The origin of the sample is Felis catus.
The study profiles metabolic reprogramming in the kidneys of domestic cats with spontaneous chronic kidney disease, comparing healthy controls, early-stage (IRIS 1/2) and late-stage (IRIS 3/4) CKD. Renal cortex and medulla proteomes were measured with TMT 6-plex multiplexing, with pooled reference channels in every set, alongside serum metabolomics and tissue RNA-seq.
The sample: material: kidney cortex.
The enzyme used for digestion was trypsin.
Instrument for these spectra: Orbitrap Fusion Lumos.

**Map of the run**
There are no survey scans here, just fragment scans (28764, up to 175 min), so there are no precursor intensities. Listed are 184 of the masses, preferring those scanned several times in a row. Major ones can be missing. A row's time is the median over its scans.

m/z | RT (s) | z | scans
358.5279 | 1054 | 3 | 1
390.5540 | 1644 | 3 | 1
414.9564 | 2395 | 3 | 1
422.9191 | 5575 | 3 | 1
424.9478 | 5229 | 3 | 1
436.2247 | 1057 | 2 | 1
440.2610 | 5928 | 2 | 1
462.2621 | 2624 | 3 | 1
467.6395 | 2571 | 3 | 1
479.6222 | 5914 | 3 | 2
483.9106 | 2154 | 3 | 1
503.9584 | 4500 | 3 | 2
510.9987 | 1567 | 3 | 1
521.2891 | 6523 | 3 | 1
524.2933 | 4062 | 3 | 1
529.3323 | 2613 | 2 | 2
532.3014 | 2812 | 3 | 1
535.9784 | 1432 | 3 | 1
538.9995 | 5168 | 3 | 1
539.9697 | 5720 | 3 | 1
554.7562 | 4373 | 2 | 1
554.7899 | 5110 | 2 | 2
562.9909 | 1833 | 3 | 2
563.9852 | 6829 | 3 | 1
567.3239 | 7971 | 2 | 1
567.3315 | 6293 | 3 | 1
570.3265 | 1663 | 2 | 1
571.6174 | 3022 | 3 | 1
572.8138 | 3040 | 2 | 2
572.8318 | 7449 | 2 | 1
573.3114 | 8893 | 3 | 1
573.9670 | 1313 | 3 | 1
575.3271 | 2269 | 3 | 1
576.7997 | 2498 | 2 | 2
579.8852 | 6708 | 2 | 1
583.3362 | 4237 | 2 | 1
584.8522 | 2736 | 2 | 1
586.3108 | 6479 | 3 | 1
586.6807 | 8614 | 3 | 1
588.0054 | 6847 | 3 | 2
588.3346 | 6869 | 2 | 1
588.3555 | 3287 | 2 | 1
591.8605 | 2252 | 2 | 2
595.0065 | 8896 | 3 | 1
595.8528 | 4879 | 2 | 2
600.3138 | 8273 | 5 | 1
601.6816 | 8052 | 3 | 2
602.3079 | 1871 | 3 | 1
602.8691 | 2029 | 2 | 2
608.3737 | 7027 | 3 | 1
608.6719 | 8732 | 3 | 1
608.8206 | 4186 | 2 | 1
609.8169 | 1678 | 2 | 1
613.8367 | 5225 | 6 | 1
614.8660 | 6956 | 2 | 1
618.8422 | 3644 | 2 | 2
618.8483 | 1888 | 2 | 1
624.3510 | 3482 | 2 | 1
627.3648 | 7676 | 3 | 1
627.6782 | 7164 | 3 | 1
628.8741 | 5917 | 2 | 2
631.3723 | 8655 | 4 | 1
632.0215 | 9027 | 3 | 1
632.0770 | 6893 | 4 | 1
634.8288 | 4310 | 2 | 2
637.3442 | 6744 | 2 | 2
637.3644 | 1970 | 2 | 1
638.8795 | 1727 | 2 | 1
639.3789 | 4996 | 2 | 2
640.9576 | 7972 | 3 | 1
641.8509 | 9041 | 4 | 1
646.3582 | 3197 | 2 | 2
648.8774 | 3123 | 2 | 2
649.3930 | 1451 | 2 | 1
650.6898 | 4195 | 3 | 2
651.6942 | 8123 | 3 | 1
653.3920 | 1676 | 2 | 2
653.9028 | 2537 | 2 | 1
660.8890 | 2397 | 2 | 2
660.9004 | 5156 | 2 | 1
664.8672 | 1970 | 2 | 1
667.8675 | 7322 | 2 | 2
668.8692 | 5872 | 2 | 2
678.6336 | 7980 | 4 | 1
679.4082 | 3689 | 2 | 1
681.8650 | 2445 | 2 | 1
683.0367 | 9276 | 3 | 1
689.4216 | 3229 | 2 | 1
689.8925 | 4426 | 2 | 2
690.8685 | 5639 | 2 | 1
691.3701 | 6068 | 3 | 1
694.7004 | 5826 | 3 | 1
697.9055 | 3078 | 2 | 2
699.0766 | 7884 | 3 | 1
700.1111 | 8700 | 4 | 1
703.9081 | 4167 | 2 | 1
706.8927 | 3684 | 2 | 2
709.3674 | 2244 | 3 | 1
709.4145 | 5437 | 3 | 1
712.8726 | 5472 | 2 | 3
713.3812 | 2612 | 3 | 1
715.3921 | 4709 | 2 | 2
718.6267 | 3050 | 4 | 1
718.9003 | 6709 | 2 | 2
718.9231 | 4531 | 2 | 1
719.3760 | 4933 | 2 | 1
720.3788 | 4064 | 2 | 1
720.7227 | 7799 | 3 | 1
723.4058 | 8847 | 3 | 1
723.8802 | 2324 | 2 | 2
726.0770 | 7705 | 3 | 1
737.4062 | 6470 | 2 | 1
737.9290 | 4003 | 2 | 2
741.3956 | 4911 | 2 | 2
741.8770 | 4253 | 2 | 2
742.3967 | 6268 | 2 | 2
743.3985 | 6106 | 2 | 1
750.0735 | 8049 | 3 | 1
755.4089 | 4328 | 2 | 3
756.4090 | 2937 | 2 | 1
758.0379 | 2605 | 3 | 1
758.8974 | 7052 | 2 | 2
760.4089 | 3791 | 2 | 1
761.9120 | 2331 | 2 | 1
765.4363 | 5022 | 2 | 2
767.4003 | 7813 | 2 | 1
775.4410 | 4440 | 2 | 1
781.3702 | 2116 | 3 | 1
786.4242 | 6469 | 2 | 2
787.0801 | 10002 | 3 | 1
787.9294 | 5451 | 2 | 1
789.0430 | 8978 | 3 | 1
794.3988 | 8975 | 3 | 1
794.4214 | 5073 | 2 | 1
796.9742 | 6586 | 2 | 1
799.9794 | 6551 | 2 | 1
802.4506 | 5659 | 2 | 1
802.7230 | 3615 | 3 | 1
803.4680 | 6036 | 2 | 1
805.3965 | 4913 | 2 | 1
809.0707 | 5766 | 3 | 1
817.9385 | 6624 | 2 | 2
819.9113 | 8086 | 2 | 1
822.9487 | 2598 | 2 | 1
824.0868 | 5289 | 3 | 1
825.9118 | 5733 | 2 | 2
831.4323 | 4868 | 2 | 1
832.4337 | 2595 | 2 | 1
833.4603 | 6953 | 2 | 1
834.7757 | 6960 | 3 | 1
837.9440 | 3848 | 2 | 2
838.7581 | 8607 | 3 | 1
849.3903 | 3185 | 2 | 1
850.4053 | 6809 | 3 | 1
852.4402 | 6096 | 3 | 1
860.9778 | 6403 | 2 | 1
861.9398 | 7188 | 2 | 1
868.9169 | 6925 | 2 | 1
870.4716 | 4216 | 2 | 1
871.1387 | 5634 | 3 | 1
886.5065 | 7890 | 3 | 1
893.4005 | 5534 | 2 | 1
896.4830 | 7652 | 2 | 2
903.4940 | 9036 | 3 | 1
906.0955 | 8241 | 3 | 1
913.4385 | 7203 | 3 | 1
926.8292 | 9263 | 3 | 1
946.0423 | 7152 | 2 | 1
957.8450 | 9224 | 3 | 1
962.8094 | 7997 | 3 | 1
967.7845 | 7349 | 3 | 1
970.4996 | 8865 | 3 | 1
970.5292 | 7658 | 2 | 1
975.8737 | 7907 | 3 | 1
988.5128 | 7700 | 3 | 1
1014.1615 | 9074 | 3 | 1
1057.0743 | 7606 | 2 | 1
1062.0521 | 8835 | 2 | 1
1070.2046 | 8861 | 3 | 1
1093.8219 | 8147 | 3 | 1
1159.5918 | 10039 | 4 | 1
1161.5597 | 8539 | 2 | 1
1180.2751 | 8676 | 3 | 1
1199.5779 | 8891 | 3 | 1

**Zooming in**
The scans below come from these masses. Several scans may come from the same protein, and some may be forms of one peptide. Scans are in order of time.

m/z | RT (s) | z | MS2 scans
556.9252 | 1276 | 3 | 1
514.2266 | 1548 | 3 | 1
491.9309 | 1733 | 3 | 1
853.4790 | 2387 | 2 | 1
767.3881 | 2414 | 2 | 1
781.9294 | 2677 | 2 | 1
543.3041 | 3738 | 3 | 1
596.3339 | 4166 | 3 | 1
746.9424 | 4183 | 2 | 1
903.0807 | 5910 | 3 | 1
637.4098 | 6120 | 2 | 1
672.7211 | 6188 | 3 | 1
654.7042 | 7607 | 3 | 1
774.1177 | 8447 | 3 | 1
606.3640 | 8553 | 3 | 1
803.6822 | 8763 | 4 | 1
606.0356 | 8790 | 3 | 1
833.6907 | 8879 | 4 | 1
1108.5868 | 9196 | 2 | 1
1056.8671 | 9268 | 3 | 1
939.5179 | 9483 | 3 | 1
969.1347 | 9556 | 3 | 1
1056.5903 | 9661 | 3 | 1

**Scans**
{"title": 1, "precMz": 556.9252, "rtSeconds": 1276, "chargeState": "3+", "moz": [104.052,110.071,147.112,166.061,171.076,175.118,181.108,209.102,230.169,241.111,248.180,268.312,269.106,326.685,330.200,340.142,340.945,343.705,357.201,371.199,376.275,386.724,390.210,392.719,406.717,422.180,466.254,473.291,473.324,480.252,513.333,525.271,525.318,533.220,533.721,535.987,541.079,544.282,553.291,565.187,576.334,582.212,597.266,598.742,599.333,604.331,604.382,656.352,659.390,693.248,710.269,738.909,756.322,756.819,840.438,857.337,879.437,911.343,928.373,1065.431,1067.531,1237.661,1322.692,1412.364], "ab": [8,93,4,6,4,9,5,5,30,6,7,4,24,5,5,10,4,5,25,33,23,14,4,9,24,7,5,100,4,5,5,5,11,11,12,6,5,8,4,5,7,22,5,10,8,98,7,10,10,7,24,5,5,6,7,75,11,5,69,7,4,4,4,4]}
Peptide: K(tmt)DMHAFQC(cam)SC(cam)R
Confidence in the match: 95%
Runners-up: none close
Identified fragments: 104.052 is imm(M), 110.071 is imm(H), 175.118 is y_1, 181.108 is internal-HA-CO, 209.102 is internal-HA, 230.169 is tag ion, 241.111 is internal-MH-CO, 269.106 is internal-MH, 340.142 is internal-MHA, 371.199 is b_4^2, 406.717 is b_5^2, 422.180 is y_3, 473.291 is b_2, 480.252 is b_6^2, 533.220 is y_8^2, 533.721 is y_8^2 isotope, 544.282 is b_7^2, 565.187 is y_4-NH3, 576.334 is a_3, 582.212 is y_4, 598.742 is y_9^2, 604.331 is b_3, 693.248 is y_5-NH3, 710.269 is y_5, 857.337 is y_6, 911.343 is y_7-NH3, 928.373 is y_7, 1065.431 is y_8

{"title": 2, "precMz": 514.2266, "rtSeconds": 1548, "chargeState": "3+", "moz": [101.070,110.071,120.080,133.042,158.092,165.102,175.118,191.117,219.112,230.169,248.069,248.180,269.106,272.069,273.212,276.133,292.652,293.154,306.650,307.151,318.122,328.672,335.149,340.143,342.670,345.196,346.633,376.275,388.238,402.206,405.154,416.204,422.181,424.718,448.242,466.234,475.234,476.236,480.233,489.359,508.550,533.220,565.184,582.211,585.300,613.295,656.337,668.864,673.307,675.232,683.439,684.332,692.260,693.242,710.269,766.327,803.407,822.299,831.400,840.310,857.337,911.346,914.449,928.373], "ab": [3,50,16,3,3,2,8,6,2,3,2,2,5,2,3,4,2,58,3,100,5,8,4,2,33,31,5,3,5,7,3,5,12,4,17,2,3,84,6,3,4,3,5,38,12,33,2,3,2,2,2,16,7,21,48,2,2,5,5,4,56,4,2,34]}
Compared with scan 1, the neutral mass is about 128.10 Da lighter. Shared peaks include that scan's y_1, y_3, y_4, y_5, y_6, y_7 and y_8^2. Moved by the same mass, divided by the ion's charge: scan 1's b_2 to 345.196 (b_1 here), b_3 to 476.236 (b_2 here), b_4^2 to 307.151 (b_3^2 here), b_5^2 to 342.670 (b_4^2 here), b_6^2 to 416.204 (b_5^2 here).
Peptide: (tmt)-DMHAFQC(cam)SC(cam)R
Confidence in the match: 99%
Runners-up: none close
Identified fragments: 101.070 is imm(Q), 110.071 is imm(H), 120.080 is imm(F), 133.042 is imm(C(cam)), 158.092 is y_1-NH3, 175.118 is y_1, 191.117 is internal-AF-CO, 219.112 is internal-AF, 230.169 is tag ion, 248.069 is internal-C(cam)S, 269.106 is internal-MH, 276.133 is internal-FQ, 307.151 is b_3^2, 318.122 is y_2-NH3, 335.149 is y_2, 340.143 is internal-MHA, 342.670 is b_4^2, 345.196 is b_1, 346.633 is y_5-H2O^2, 405.154 is y_3-NH3, 416.204 is b_5^2, 422.181 is y_3, 448.242 is a_2, 476.236 is b_2, 480.233 is b_6^2, 508.550 is precursor-NH3^3, 533.220 is y_8^2, 565.184 is y_4-NH3, 582.211 is y_4, 585.300 is a_3, 613.295 is b_3, 656.337 is a_4, 684.332 is b_4, 692.260 is y_5-H2O, 693.242 is y_5-NH3, 710.269 is y_5, 803.407 is a_5, 831.400 is b_5, 840.310 is y_6-NH3, 857.337 is y_6, 911.346 is y_7-NH3, 928.373 is y_7

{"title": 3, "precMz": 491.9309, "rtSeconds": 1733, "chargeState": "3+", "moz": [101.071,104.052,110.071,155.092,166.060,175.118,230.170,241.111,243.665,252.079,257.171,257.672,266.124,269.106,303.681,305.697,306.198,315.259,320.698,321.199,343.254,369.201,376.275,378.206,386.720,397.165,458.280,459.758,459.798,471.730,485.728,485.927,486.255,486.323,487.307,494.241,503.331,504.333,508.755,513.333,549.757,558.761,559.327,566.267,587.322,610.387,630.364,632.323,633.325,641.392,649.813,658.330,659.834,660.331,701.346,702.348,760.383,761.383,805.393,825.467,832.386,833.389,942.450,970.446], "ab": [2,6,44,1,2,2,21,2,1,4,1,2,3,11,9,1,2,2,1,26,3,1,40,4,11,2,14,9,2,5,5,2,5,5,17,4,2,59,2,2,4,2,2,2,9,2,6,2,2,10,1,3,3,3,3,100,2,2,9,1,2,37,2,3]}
Peptide: (tmt)-LDEDMHQK(tmt)
Confidence in the match: 99%
Runners-up: none close
Identified fragments: 101.071 is imm(Q), 104.052 is imm(M), 110.071 is imm(H), 230.170 is tag ion, 241.111 is internal-MH-CO, 266.124 is internal-HQ, 269.106 is internal-MH, 315.259 is a_1, 321.199 is y_3^2, 343.254 is b_1, 376.275 is y_1, 378.206 is y_4-NH3^2, 386.720 is y_4^2, 397.165 is internal-MHQ, 458.280 is b_2, 485.728 is b_6^2, 485.927 is precursor-H2O^3, 486.255 is precursor-NH3^3, 486.323 is y_2-H2O, 487.307 is y_2-NH3, 504.333 is y_2, 508.755 is y_6^2, 549.757 is b_7^2, 559.327 is a_3, 566.267 is y_7^2, 587.322 is b_3, 641.392 is y_3, 702.348 is b_4, 805.393 is a_5, 833.389 is b_5, 942.450 is a_6, 970.446 is b_6

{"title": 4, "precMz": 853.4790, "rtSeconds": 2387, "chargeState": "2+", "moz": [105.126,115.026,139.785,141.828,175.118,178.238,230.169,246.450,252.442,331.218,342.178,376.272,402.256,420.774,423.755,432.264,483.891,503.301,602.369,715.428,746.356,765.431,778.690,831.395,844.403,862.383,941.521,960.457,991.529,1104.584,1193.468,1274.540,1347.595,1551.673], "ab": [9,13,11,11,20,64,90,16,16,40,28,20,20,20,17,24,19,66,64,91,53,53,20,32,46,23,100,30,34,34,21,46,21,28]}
Peptide: (tmt)-TATVYPEPQNK(tmt)
Confidence in the match: 99%
Runners-up: none close
Identified fragments: 230.169 is tag ion, 331.218 is b_1, 376.272 is y_1, 402.256 is b_2, 503.301 is b_3, 602.369 is b_4, 715.428 is y_4, 765.431 is b_5, 941.521 is y_6, 991.529 is b_7, 1104.584 is y_7

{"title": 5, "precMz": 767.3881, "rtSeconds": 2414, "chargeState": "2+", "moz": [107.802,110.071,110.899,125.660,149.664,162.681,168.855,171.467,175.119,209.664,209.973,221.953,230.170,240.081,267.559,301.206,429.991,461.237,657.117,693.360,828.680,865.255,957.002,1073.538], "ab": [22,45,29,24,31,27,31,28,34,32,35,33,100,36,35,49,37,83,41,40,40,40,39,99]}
Peptide: (tmt)-AC(cam)PPGEGQVSFR
Confidence in the match: 90%
Runners-up: none close
Identified fragments: 175.119 is y_1, 230.170 is tag ion, 301.206 is b_1, 461.237 is b_2, 693.360 is y_6, 1073.538 is y_10

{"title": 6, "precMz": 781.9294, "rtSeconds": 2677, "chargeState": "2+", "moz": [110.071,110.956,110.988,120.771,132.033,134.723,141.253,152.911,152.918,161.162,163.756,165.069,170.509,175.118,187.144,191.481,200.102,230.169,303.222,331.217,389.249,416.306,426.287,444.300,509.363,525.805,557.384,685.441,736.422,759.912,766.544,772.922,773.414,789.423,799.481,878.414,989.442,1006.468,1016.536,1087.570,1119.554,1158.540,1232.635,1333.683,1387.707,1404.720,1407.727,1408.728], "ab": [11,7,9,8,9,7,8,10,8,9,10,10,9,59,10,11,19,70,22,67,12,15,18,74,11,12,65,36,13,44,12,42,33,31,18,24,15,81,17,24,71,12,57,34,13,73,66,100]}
Peptide: (tmt)-TLIQNC(cam)GASTIR
Confidence in the match: 99%
Runners-up: none close
Identified fragments: 175.118 is y_1, 230.169 is tag ion, 303.222 is a_1, 331.217 is b_1, 389.249 is y_3, 416.306 is a_2, 426.287 is b_2-H2O, 444.300 is b_2, 557.384 is b_3, 685.441 is b_4, 772.922 is precursor-H2O^2, 773.414 is precursor-NH3^2, 799.481 is b_5, 878.414 is y_8, 989.442 is y_9-NH3, 1006.468 is y_9, 1016.536 is b_7, 1087.570 is b_8, 1119.554 is y_10, 1232.635 is y_11

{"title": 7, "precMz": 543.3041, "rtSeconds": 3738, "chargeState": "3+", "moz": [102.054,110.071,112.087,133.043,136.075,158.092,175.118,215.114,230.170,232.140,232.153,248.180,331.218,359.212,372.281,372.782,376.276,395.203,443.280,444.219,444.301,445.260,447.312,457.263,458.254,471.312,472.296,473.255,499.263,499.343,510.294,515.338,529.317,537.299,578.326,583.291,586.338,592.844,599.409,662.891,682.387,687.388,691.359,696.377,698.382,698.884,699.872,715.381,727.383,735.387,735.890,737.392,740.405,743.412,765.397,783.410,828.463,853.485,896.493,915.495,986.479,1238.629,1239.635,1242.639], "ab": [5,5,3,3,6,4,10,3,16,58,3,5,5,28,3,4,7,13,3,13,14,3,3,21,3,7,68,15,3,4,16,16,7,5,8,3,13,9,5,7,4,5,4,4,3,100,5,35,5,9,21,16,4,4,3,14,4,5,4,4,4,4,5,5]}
Peptide: (tmt)-GGELEISLRPDGR
Confidence in the match: 99%
Runners-up: none close
Identified fragments: 102.054 is imm(E), 112.087 is imm(R-NH3), 158.092 is y_1-NH3, 175.118 is y_1, 215.114 is y_2-NH3, 230.170 is tag ion, 232.140 is y_2, 444.219 is y_4, 445.260 is a_3, 457.263 is y_8^2, 473.255 is b_3, 537.299 is precursor-H2O^3, 578.326 is y_10^2, 583.291 is y_5-NH3, 586.338 is b_4, 592.844 is b_9^2, 687.388 is a_5, 696.377 is y_6-NH3, 698.884 is b_11^2, 715.381 is b_5, 783.410 is y_7-NH3, 828.463 is b_6, 896.493 is y_8-NH3, 915.495 is b_7

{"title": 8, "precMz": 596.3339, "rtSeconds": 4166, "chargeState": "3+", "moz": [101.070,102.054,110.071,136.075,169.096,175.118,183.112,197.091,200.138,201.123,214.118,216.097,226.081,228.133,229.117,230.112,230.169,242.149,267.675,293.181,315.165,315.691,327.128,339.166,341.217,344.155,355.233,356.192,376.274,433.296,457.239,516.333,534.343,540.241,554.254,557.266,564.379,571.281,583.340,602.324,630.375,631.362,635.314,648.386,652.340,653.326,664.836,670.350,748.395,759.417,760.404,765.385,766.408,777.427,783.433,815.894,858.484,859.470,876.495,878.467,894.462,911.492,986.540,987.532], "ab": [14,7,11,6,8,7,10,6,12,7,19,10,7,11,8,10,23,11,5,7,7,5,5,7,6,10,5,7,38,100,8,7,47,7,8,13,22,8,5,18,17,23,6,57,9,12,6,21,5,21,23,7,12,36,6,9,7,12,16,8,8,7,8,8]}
Peptide: VNTQNLLQVENTGK(tmt)
Confidence in the match: 99%
Runners-up: none close
Identified fragments: 101.070 is imm(Q), 102.054 is imm(E), 197.091 is b_2-NH3, 200.138 is internal-NL-CO, 201.123 is internal-VE-CO, 214.118 is b_2, 216.097 is internal-NT, 228.133 is internal-NL, 229.117 is internal-VE, 230.112 is internal-TQ, 230.169 is tag ion, 242.149 is internal-LQ, 267.675 is y_3^2, 315.165 is b_3, 315.691 is y_4-H2O^2, 341.217 is internal-NLL, 344.155 is internal-NTQ, 355.233 is internal-LLQ, 356.192 is internal-QNL, 376.274 is y_1, 433.296 is y_2, 457.239 is internal-TQNL, 516.333 is y_3-H2O, 534.343 is y_3, 540.241 is b_5-NH3, 557.266 is b_5, 630.375 is y_4-H2O, 631.362 is y_4-NH3, 648.386 is y_4, 652.340 is b_6-H2O, 653.326 is b_6-NH3, 670.350 is b_6, 759.417 is y_5-H2O, 760.404 is y_5-NH3, 766.408 is b_7-NH3, 777.427 is y_5, 783.433 is b_7, 858.484 is y_6-H2O, 859.470 is y_6-NH3, 876.495 is y_6, 894.462 is b_8-NH3, 911.492 is b_8, 986.540 is y_7-H2O, 987.532 is y_7-NH3

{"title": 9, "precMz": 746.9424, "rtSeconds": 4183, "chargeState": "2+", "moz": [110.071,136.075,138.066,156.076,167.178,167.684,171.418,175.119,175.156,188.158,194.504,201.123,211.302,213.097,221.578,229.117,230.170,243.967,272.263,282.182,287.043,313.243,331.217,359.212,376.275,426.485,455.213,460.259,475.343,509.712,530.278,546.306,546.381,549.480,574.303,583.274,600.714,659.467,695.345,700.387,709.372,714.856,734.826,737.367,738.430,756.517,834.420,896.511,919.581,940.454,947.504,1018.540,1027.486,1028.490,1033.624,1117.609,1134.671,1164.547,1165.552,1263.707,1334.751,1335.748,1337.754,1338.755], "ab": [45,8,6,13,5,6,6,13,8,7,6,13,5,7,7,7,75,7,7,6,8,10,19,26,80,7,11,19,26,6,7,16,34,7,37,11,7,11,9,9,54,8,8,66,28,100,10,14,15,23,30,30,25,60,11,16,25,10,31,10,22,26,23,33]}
Peptide: (tmt)-ETNYPLAVK(tmt)
Confidence in the match: 99%
Runners-up: none close
Identified fragments: 136.075 is imm(Y), 230.170 is tag ion, 282.182 is internal-PLA, 331.217 is a_1, 359.212 is b_1, 376.275 is y_1, 460.259 is b_2, 475.343 is y_2, 546.306 is a_3, 546.381 is y_3, 574.303 is b_3, 659.467 is y_4, 709.372 is a_4, 737.367 is b_4, 738.430 is precursor-NH3^2, 756.517 is y_5, 834.420 is b_5, 919.581 is y_6, 947.504 is b_6, 1018.540 is b_7, 1033.624 is y_7, 1117.609 is b_8, 1134.671 is y_8

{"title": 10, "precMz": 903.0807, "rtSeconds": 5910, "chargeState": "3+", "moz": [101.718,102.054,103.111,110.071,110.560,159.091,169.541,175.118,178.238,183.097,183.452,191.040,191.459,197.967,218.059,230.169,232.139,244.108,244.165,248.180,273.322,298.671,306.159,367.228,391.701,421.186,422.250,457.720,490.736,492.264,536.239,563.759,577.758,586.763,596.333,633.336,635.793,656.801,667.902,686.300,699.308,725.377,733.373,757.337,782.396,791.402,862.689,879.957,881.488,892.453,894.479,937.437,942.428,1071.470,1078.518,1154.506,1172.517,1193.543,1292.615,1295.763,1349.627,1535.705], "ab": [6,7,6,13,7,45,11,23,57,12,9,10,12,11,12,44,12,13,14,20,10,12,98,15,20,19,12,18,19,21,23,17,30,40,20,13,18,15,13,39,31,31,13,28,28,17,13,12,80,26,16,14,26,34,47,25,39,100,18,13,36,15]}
Peptide: (tmt)-HTQEGC(cam)ETWGVN(deam)GETGTLVDMR
Confidence in the match: 99%
Runners-up: none close
Identified fragments: 102.054 is imm(E), 110.071 is imm(H), 159.091 is imm(W), 175.118 is y_1, 218.059 is internal-GC(cam), 230.169 is tag ion, 244.108 is internal-WG, 298.671 is b_3^2, 306.159 is y_2, 367.228 is b_1, 391.701 is b_5^2, 421.186 is y_3, 536.239 is b_7^2, 577.758 is b_8-H2O^2, 586.763 is b_8^2, 596.333 is b_3, 633.336 is y_5, 699.308 is b_10-H2O^2, 725.377 is b_4, 782.396 is b_5, 791.402 is y_7, 892.453 is y_8, 942.428 is b_6, 1071.470 is b_7, 1078.518 is y_10, 1154.506 is b_8-H2O, 1172.517 is b_8, 1193.543 is y_11, 1292.615 is y_12, 1349.627 is y_13, 1535.705 is y_14

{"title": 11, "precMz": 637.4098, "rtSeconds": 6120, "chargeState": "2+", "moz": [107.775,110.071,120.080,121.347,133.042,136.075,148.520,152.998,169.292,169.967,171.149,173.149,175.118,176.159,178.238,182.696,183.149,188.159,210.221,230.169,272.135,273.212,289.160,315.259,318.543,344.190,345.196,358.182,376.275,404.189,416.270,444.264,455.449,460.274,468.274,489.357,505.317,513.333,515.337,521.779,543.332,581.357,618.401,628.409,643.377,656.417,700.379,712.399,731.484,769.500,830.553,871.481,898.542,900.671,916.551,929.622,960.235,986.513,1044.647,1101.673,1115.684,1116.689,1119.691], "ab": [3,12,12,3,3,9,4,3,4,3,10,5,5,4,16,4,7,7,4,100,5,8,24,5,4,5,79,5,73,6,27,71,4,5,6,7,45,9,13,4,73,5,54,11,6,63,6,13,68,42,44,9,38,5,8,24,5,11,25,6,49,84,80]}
Peptide: (tmt)-DVVLLEK(tmt)
Confidence in the match: 99%
Runners-up: none close
Identified fragments: 230.169 is tag ion, 345.196 is b_1, 376.275 is y_1, 416.270 is a_2, 444.264 is b_2, 505.317 is y_2, 515.337 is a_3, 543.332 is b_3, 618.401 is y_3, 628.409 is precursor-H2O^2, 656.417 is b_4, 731.484 is y_4, 769.500 is b_5, 830.553 is y_5, 898.542 is b_6, 929.622 is y_6

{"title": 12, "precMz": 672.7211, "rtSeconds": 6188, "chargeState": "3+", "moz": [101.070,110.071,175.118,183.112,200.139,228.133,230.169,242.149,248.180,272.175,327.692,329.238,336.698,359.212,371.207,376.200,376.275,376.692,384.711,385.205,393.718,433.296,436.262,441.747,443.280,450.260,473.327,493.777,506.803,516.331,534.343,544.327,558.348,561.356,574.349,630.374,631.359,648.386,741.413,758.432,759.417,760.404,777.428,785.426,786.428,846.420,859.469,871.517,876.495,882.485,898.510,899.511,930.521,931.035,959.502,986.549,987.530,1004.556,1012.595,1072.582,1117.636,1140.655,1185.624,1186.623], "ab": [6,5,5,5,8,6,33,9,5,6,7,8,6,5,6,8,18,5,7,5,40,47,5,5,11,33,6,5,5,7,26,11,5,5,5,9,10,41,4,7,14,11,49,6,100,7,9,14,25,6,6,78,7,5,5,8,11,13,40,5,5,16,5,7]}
Compared with scan 8, the neutral mass is about 229.16 Da heavier. Recurring here: scan 8's y_1, y_2, y_3, y_4, y_5 and y_6. Moved by the same mass: that scan's b_2 to 443.280, b_3 to 544.327, b_5 to 786.428, b_6 to 899.511, b_7 to 1012.595.
Peptide: (tmt)-VNTQNLLQVENTGK(tmt)
Confidence in the match: 99%
Runners-up: none close
Identified fragments: 101.070 is imm(Q), 200.139 is internal-NL-CO, 228.133 is internal-NL, 230.169 is tag ion, 242.149 is internal-LQ, 329.238 is b_1, 376.275 is y_1, 433.296 is y_2, 443.280 is b_2, 493.777 is y_7-H2O^2, 516.331 is a_3, 534.343 is y_3, 544.327 is b_3, 630.374 is y_4-H2O, 631.359 is y_4-NH3, 648.386 is y_4, 758.432 is a_5, 759.417 is y_5-H2O, 760.404 is y_5-NH3, 777.428 is y_5, 786.428 is b_5, 859.469 is y_6-NH3, 871.517 is a_6, 876.495 is y_6, 882.485 is b_6-NH3, 899.511 is b_6, 986.549 is y_7-H2O, 987.530 is y_7-NH3, 1004.556 is y_7, 1012.595 is b_7, 1117.636 is y_8, 1140.655 is b_8

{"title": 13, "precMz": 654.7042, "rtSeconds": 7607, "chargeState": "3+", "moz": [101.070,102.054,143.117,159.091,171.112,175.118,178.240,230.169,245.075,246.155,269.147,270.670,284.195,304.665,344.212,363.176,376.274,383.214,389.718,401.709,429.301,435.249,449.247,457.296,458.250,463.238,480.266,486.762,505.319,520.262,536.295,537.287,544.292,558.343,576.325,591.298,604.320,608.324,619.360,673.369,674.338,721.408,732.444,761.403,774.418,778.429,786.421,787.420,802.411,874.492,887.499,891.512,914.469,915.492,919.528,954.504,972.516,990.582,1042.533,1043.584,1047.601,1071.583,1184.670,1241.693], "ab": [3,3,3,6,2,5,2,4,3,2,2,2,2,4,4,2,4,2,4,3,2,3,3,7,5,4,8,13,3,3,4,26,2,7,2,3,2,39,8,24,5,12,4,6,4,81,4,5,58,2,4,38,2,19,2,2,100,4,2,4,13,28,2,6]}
Peptide: (tmt)-NITDELGVLGIAGPHAR
Confidence in the match: 99%
Runners-up: none close
Identified fragments: 102.054 is imm(E), 143.117 is internal-LG-CO, 171.112 is internal-LG, 175.118 is y_1, 230.169 is tag ion, 245.075 is internal-DE, 246.155 is y_2, 269.147 is y_5^2, 284.195 is internal-LGI, 304.665 is y_6^2, 344.212 is b_1, 363.176 is internal-AGPH, 383.214 is y_3, 389.718 is y_8^2, 429.301 is a_2, 457.296 is b_2, 463.238 is y_4-NH3, 480.266 is y_4, 520.262 is y_5-NH3, 537.287 is y_5, 558.343 is b_3, 591.298 is y_6-NH3, 608.324 is y_6, 673.369 is b_4, 721.408 is y_7, 761.403 is y_8-NH3, 774.418 is a_5, 778.429 is y_8, 802.411 is b_5, 874.492 is y_9-NH3, 887.499 is a_6, 891.512 is y_9, 915.492 is b_6, 954.504 is b_7-H2O, 972.516 is b_7, 990.582 is y_10, 1043.584 is a_8, 1047.601 is y_11, 1071.583 is b_8, 1184.670 is b_9, 1241.693 is b_10

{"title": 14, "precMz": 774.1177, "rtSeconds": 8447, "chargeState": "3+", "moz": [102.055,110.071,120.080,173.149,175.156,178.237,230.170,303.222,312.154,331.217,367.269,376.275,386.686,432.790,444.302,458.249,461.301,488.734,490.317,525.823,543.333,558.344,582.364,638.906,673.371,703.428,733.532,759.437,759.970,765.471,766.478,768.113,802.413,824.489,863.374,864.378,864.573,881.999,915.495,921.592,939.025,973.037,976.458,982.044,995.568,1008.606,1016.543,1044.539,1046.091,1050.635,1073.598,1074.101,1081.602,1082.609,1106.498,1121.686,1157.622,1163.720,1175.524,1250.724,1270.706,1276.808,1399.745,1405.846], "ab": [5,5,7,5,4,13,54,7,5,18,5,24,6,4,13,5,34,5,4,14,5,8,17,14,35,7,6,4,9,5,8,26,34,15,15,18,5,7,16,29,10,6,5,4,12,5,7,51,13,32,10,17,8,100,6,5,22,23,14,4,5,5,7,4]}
Peptide: unidentified

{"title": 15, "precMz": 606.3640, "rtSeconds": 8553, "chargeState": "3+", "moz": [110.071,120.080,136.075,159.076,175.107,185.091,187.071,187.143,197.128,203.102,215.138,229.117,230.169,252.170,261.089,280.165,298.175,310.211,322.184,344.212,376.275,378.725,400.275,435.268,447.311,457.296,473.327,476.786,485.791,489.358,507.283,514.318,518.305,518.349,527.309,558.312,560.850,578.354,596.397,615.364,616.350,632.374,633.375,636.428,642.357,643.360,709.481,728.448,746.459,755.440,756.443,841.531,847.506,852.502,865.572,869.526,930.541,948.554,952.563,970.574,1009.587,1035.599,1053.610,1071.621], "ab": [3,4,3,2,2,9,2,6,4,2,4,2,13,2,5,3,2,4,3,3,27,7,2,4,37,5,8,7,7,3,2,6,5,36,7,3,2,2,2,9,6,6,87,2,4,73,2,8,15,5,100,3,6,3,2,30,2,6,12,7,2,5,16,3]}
Peptide: (tmt)-NLGELITTLN(deam)AAK(tmt)
Confidence in the match: 99%
Runners-up: none close
Identified fragments: 159.076 is internal-GE-CO, 175.107 is internal-TT-CO, 185.091 is internal-TT-H2O, 187.071 is internal-GE, 187.143 is internal-IT-CO, 197.128 is internal-IT-H2O, 203.102 is internal-TT, 215.138 is internal-IT, 229.117 is internal-LN(deam), 230.169 is tag ion, 344.212 is b_1, 376.275 is y_1, 447.311 is y_2, 457.296 is b_2, 514.318 is b_3, 518.349 is y_3, 615.364 is y_4-H2O, 616.350 is y_4-NH3, 633.375 is y_4, 643.360 is b_4, 728.448 is a_5, 746.459 is y_5, 756.443 is b_5, 841.531 is a_6, 847.506 is y_6, 852.502 is b_6-NH3, 869.526 is b_6, 930.541 is y_7-H2O, 948.554 is y_7, 952.563 is b_7-H2O, 970.574 is b_7, 1053.610 is b_8-H2O, 1071.621 is b_8

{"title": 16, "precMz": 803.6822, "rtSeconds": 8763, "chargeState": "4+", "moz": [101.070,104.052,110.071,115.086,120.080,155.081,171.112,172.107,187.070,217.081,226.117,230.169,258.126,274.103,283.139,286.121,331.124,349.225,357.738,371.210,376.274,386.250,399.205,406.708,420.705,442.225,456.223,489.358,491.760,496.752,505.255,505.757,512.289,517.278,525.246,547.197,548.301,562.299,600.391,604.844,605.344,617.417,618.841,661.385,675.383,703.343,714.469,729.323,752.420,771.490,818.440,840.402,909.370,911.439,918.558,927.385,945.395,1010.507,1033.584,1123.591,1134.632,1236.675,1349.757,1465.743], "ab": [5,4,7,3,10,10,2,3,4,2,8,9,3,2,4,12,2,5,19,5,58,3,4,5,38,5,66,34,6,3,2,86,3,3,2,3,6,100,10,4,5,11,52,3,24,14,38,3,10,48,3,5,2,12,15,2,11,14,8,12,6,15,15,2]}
Peptide: (tmt)-TGEGEHAVLLLPGMLGSGETDFGPQIK(tmt)
Confidence in the match: 99%
Runners-up: none close
Identified fragments: 101.070 is imm(Q), 104.052 is imm(M), 110.071 is imm(H), 120.080 is imm(F), 155.081 is internal-PG, 171.112 is internal-AV, 187.070 is internal-GE, 217.081 is internal-TD, 226.117 is internal-PQ, 230.169 is tag ion, 274.103 is internal-SGE, 283.139 is internal-GPQ, 286.121 is internal-PGM, 331.124 is internal-GSGE, 349.225 is y_4-NH3^2, 357.738 is y_4^2, 376.274 is y_1, 386.250 is y_5^2, 399.205 is internal-LPGM, 420.705 is b_6^2, 456.223 is b_7^2, 489.358 is y_2, 496.752 is b_8-H2O^2, 505.757 is b_8^2, 517.278 is b_3, 562.299 is b_9^2, 600.391 is y_3-NH3, 617.417 is y_3, 618.841 is b_10^2, 675.383 is b_11^2, 703.343 is b_5, 714.469 is y_4, 752.420 is b_13^2, 771.490 is y_5, 840.402 is b_6, 911.439 is b_7, 918.558 is y_6, 1010.507 is b_8, 1033.584 is y_7, 1123.591 is b_9, 1134.632 is y_8, 1236.675 is b_10, 1349.757 is b_11

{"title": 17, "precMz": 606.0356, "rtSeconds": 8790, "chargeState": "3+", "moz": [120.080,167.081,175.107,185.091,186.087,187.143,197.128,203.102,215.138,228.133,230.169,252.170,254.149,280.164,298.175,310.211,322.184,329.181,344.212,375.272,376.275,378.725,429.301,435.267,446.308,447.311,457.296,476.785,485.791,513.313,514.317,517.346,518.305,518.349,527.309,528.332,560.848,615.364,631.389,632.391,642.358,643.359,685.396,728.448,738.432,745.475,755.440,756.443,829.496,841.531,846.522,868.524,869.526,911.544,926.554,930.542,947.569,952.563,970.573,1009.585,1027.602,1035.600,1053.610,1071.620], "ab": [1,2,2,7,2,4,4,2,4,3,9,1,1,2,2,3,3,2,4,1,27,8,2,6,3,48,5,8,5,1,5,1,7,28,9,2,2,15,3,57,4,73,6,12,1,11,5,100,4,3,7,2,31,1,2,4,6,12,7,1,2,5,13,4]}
Against scan 15, this peptide measures about 0.99 Da lighter. Shared peaks include scan 15's b_4, b_5, b_6, b_7, b_8, y_1, y_2 and y_3. Moved by the same mass: that scan's y_4 to 632.391, y_5 to 745.475, y_6 to 846.522, y_7 to 947.569.
Peptide: (tmt)-NLGELITTLNAAK(tmt)
Confidence in the match: 99%
Runners-up: none close
Identified fragments: 175.107 is internal-TT-CO, 185.091 is internal-TT-H2O, 186.087 is internal-NA, 187.143 is internal-IT-CO, 197.128 is internal-IT-H2O, 203.102 is internal-TT, 215.138 is internal-IT, 228.133 is internal-LN, 230.169 is tag ion, 329.181 is internal-TLN, 344.212 is b_1, 376.275 is y_1, 429.301 is a_2, 447.311 is y_2, 457.296 is b_2, 514.317 is b_3, 518.349 is y_3, 615.364 is y_4-NH3, 632.391 is y_4, 643.359 is b_4, 728.448 is y_5-NH3, 738.432 is b_5-H2O, 745.475 is y_5, 756.443 is b_5, 829.496 is y_6-NH3, 841.531 is a_6, 846.522 is y_6, 869.526 is b_6, 930.542 is y_7-NH3, 947.569 is y_7, 952.563 is b_7-H2O, 970.573 is b_7, 1053.610 is b_8-H2O, 1071.620 is b_8

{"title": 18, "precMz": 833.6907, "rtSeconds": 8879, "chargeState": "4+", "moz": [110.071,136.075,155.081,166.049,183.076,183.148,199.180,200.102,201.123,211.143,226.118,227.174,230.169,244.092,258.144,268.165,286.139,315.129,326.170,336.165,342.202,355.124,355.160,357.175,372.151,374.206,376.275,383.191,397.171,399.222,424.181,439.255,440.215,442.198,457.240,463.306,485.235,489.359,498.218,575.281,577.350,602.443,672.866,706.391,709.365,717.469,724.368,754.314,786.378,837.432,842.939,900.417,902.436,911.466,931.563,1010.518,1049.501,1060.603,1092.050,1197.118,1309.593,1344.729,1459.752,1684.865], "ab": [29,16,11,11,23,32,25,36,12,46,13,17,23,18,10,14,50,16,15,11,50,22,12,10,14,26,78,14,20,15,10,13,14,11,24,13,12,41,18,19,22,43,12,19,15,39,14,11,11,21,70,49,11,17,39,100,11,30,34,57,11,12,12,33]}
Peptide: AQDGIILDLPLYPTHPQDFHEVDDLIK(tmt)
Confidence in the match: 99%
Runners-up: none close
Identified fragments: 110.071 is imm(H), 136.075 is imm(Y), 183.076 is b_2-NH3, 183.148 is internal-LP-CO, 199.180 is internal-II-CO, 200.102 is b_2, 211.143 is internal-LP, 226.118 is internal-PQ, 227.174 is internal-II, 230.169 is tag ion, 244.092 is internal-QD, 286.139 is internal-DGI, 315.129 is b_3, 326.170 is internal-DLP, 336.165 is internal-PTH, 342.202 is internal-ILD, 355.124 is b_4-NH3, 372.151 is b_4, 374.206 is internal-PLY, 376.275 is y_1, 399.222 is internal-DGII, 439.255 is internal-LDLP, 457.240 is a_5, 485.235 is b_5, 489.359 is y_2, 602.443 is y_3, 672.866 is y_9^2, 709.365 is internal-PLYPTH, 717.469 is y_4, 754.314 is internal-PQDFHE, 842.939 is y_12^2, 911.466 is y_13^2, 931.563 is y_6, 1010.518 is y_15^2, 1060.603 is y_7, 1092.050 is y_16^2, 1197.118 is y_18^2, 1344.729 is y_9, 1459.752 is y_10, 1684.865 is y_12

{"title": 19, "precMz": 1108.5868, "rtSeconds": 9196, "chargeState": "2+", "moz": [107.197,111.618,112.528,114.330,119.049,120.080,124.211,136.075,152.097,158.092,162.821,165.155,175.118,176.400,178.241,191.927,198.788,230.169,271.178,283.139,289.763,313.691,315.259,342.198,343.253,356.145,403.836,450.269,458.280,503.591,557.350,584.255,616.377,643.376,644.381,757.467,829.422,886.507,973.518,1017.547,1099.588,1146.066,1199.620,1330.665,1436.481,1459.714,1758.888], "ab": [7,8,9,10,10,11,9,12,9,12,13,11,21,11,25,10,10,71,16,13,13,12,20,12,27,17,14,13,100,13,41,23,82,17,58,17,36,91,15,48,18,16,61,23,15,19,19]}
Peptide: (tmt)-LDVSIEMPEELDISQLR
Confidence in the match: 99%
Runners-up: none close
Identified fragments: 158.092 is y_1-NH3, 175.118 is y_1, 230.169 is tag ion, 271.178 is y_2-NH3, 315.259 is a_1, 343.253 is b_1, 356.145 is internal-PEE, 458.280 is b_2, 557.350 is b_3, 584.255 is internal-PEELD, 616.377 is y_5, 644.381 is b_4, 757.467 is b_5, 886.507 is b_6, 1017.547 is b_7, 1099.588 is precursor-H2O^2, 1199.620 is y_10, 1330.665 is y_11, 1459.714 is y_12, 1758.888 is y_15

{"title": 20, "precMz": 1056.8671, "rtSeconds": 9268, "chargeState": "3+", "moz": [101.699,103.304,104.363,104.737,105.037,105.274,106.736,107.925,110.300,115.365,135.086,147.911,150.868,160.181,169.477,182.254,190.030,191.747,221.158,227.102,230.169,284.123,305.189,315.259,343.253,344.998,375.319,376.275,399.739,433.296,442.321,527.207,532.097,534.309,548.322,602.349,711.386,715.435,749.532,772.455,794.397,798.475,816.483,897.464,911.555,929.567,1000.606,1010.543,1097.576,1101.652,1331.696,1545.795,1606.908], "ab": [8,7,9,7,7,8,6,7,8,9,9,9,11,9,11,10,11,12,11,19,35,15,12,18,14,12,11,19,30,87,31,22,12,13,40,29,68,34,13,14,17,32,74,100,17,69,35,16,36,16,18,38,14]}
Peptide: (tmt)-LVC(cam)LTLATDDVDPEGNESIWYDGK(tmt)
Confidence in the match: 99%
Runners-up: none close
Identified fragments: 227.102 is internal-PE, 230.169 is tag ion, 284.123 is internal-PEG, 315.259 is a_1, 343.253 is b_1, 376.275 is y_1, 433.296 is y_2, 442.321 is b_2, 527.207 is internal-PEGNE, 548.322 is y_3, 602.349 is b_3, 711.386 is y_4, 715.435 is b_4, 798.475 is b_5-H2O, 816.483 is b_5, 897.464 is y_5, 911.555 is b_6-H2O, 929.567 is b_6, 1000.606 is b_7, 1010.543 is y_6, 1097.576 is y_7, 1101.652 is b_8, 1331.696 is b_10, 1545.795 is b_12

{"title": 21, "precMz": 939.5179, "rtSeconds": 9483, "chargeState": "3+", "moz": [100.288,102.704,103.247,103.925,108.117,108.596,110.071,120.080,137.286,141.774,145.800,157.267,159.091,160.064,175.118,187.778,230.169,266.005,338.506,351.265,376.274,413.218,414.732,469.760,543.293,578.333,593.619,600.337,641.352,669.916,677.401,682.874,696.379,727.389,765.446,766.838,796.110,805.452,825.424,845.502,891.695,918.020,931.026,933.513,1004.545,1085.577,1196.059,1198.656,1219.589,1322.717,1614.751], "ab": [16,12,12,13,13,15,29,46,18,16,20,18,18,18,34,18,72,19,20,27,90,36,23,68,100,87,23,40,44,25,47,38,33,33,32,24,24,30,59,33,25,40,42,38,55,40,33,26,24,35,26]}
Peptide: (tmt)-HITDEIFLTTAEVIAQQVSDK(tmt)
Confidence in the match: 99%
Runners-up: none close
Identified fragments: 110.071 is imm(H), 120.080 is imm(F), 230.169 is tag ion, 376.274 is y_1, 413.218 is b_5^2, 469.760 is b_6^2, 543.293 is b_7^2, 578.333 is y_3, 600.337 is y_9-NH3^2, 641.352 is b_9-H2O^2, 677.401 is y_4, 696.379 is b_4, 727.389 is b_11-H2O^2, 805.452 is y_5, 825.424 is b_5, 931.026 is y_15-H2O^2, 933.513 is y_6, 1004.545 is y_7, 1085.577 is b_7, 1198.656 is b_8

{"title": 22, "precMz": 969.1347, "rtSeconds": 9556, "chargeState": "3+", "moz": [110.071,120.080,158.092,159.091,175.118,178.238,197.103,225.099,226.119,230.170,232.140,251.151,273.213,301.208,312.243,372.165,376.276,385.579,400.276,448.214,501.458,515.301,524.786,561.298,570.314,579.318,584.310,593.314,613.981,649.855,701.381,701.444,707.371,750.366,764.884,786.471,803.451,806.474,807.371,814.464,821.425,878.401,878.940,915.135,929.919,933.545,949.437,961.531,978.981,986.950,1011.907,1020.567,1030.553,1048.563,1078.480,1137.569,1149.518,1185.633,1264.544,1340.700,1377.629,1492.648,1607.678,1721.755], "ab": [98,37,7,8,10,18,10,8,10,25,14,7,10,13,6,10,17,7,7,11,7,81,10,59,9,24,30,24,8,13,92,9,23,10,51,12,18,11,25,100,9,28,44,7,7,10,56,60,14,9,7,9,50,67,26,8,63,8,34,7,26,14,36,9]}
Peptide: (tmt)-AVDWIFSHIDDLDAEAAMDISEGR
Confidence in the match: 99%
Runners-up: none close
Identified fragments: 110.071 is imm(H), 120.080 is imm(F), 158.092 is y_1-NH3, 159.091 is imm(W), 175.118 is y_1, 197.103 is internal-SH-CO, 225.099 is internal-SH, 230.170 is tag ion, 232.140 is y_2, 251.151 is internal-HI, 273.213 is a_1, 301.208 is b_1, 372.165 is internal-FSH, 400.276 is b_2, 448.214 is y_4, 515.301 is b_3, 561.298 is y_5, 584.310 is b_8-H2O^2, 593.314 is b_8^2, 649.855 is b_9^2, 701.381 is b_4, 707.371 is b_10^2, 764.884 is b_11^2, 786.471 is a_5, 807.371 is y_7, 814.464 is b_5, 821.425 is b_12^2, 878.401 is y_8, 878.940 is b_13^2, 949.437 is y_9, 961.531 is b_6, 978.981 is b_15^2, 1020.567 is a_7, 1030.553 is b_7-H2O, 1048.563 is b_7, 1078.480 is y_10, 1149.518 is y_11, 1185.633 is b_8, 1264.544 is y_12, 1377.629 is y_13, 1492.648 is y_14, 1607.678 is y_15

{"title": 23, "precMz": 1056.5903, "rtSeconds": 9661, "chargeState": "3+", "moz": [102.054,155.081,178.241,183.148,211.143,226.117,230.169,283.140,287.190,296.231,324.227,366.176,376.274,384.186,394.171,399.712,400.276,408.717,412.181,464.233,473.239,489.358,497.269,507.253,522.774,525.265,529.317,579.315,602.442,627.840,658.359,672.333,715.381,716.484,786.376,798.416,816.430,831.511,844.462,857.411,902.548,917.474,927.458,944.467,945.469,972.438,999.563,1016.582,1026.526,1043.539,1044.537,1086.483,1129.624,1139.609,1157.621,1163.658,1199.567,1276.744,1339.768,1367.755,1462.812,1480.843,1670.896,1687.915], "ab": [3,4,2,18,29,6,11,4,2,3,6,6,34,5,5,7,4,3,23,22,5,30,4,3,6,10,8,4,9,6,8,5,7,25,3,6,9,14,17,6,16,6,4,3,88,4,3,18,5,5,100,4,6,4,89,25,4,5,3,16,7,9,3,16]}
Peptide: (tmt)-GIEEGTEVIPLIPGAGEIFNADNIIK(tmt)
Confidence in the match: 99%
Runners-up: none close
Identified fragments: 102.054 is imm(E), 155.081 is internal-PG, 183.148 is internal-IP-CO, 211.143 is internal-IP, 226.117 is internal-PGA, 230.169 is tag ion, 283.140 is internal-PGAG, 287.190 is b_1, 324.227 is internal-IPL, 376.274 is y_1, 400.276 is b_2, 412.181 is internal-PGAGE, 489.358 is y_2, 525.265 is internal-PGAGEI, 529.317 is b_3, 602.442 is y_3, 658.359 is b_4, 715.381 is b_5, 716.484 is y_4, 798.416 is b_6-H2O, 816.430 is b_6, 831.511 is y_5, 844.462 is y_14^2, 902.548 is y_6, 917.474 is a_7, 927.458 is b_7-H2O, 945.469 is b_7, 999.563 is y_7-NH3, 1016.582 is y_7, 1026.526 is b_8-H2O, 1044.537 is b_8, 1129.624 is a_9, 1139.609 is b_9-H2O, 1157.621 is b_9, 1163.658 is y_8, 1276.744 is y_9, 1339.768 is a_11, 1367.755 is b_11, 1462.812 is y_11, 1480.843 is b_12, 1670.896 is y_14-NH3, 1687.915 is y_14

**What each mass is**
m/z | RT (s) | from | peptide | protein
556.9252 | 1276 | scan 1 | K(tmt)DMHAFQC(cam)SC(cam)R | PBLD
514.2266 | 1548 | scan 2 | (tmt)-DMHAFQC(cam)SC(cam)R | PBLD
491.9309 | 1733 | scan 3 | (tmt)-LDEDMHQK(tmt) | PBLD
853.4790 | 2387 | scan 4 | (tmt)-TATVYPEPQNK(tmt) | ME1
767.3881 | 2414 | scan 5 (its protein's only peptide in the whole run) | (tmt)-AC(cam)PPGEGQVSFR | ARHGEF12 (rests on one peptide)
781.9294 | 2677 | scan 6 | (tmt)-TLIQNC(cam)GASTIR | CCT3
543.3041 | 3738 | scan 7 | (tmt)-GGELEISLRPDGR | PBLD
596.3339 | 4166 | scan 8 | VNTQNLLQVENTGK(tmt) | PBLD
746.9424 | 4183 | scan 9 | (tmt)-ETNYPLAVK(tmt) | USP5
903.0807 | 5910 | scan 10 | (tmt)-HTQEGC(cam)ETWGVN(deam)GETGTLVDMR | CCT3
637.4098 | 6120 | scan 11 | (tmt)-DVVLLEK(tmt) | DMGDH
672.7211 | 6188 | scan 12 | (tmt)-VNTQNLLQVENTGK(tmt) | PBLD
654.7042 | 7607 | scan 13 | (tmt)-NITDELGVLGIAGPHAR | DMGDH
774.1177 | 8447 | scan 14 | unknown | -
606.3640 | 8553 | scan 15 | (tmt)-NLGELITTLN(deam)AAK(tmt) | USP5
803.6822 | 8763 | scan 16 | (tmt)-TGEGEHAVLLLPGMLGSGETDFGPQIK(tmt) | BPHL
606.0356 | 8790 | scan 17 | (tmt)-NLGELITTLNAAK(tmt) | USP5
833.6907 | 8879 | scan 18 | AQDGIILDLPLYPTHPQDFHEVDDLIK(tmt) | PBLD
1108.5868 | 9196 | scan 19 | (tmt)-LDVSIEMPEELDISQLR | USP5
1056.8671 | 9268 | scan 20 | (tmt)-LVC(cam)LTLATDDVDPEGNESIWYDGK(tmt) | DMGDH
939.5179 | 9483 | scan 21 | (tmt)-HITDEIFLTTAEVIAQQVSDK(tmt) | ME1
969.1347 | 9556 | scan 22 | (tmt)-AVDWIFSHIDDLDAEAAMDISEGR | USP5
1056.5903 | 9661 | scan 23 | (tmt)-GIEEGTEVIPLIPGAGEIFNADNIIK(tmt) | ABCD3

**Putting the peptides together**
- Scans 1, 2, 3, 7, 8, 12 and 18: 6 peptides of Phenazine biosynthesis like protein domain containing (PBLD, A0ABI7ZBV2). These scans cover residues 30-37, 115-141, 179-192 and 248-271 of its 288 residues.
- Scans 4 and 21: 2 peptides of Malic enzyme (ME1, A0ABI7X4M8). These scans cover residues 484-504 and 538-548 of its 584 residues.
- Scans 6 and 10: 2 peptides of T-complex protein 1 subunit gamma (CCT3, A0ABI7XF76). These scans cover residues 450-461 and 470-491 of its 545 residues.
- Scans 9, 15, 17, 19 and 22: 4 peptides of Triosephosphate isomerase (USP5, A0ABI7XRR2). These scans cover residues 272-280, 620-636, 765-788 and 862-874 of its 1090 residues.
- Scans 11, 13 and 20: 3 peptides of Dimethylglycine dehydrogenase (DMGDH, A0ABI7YBQ1). These scans cover residues 73-79, 620-636 and 770-793 of its 864 residues.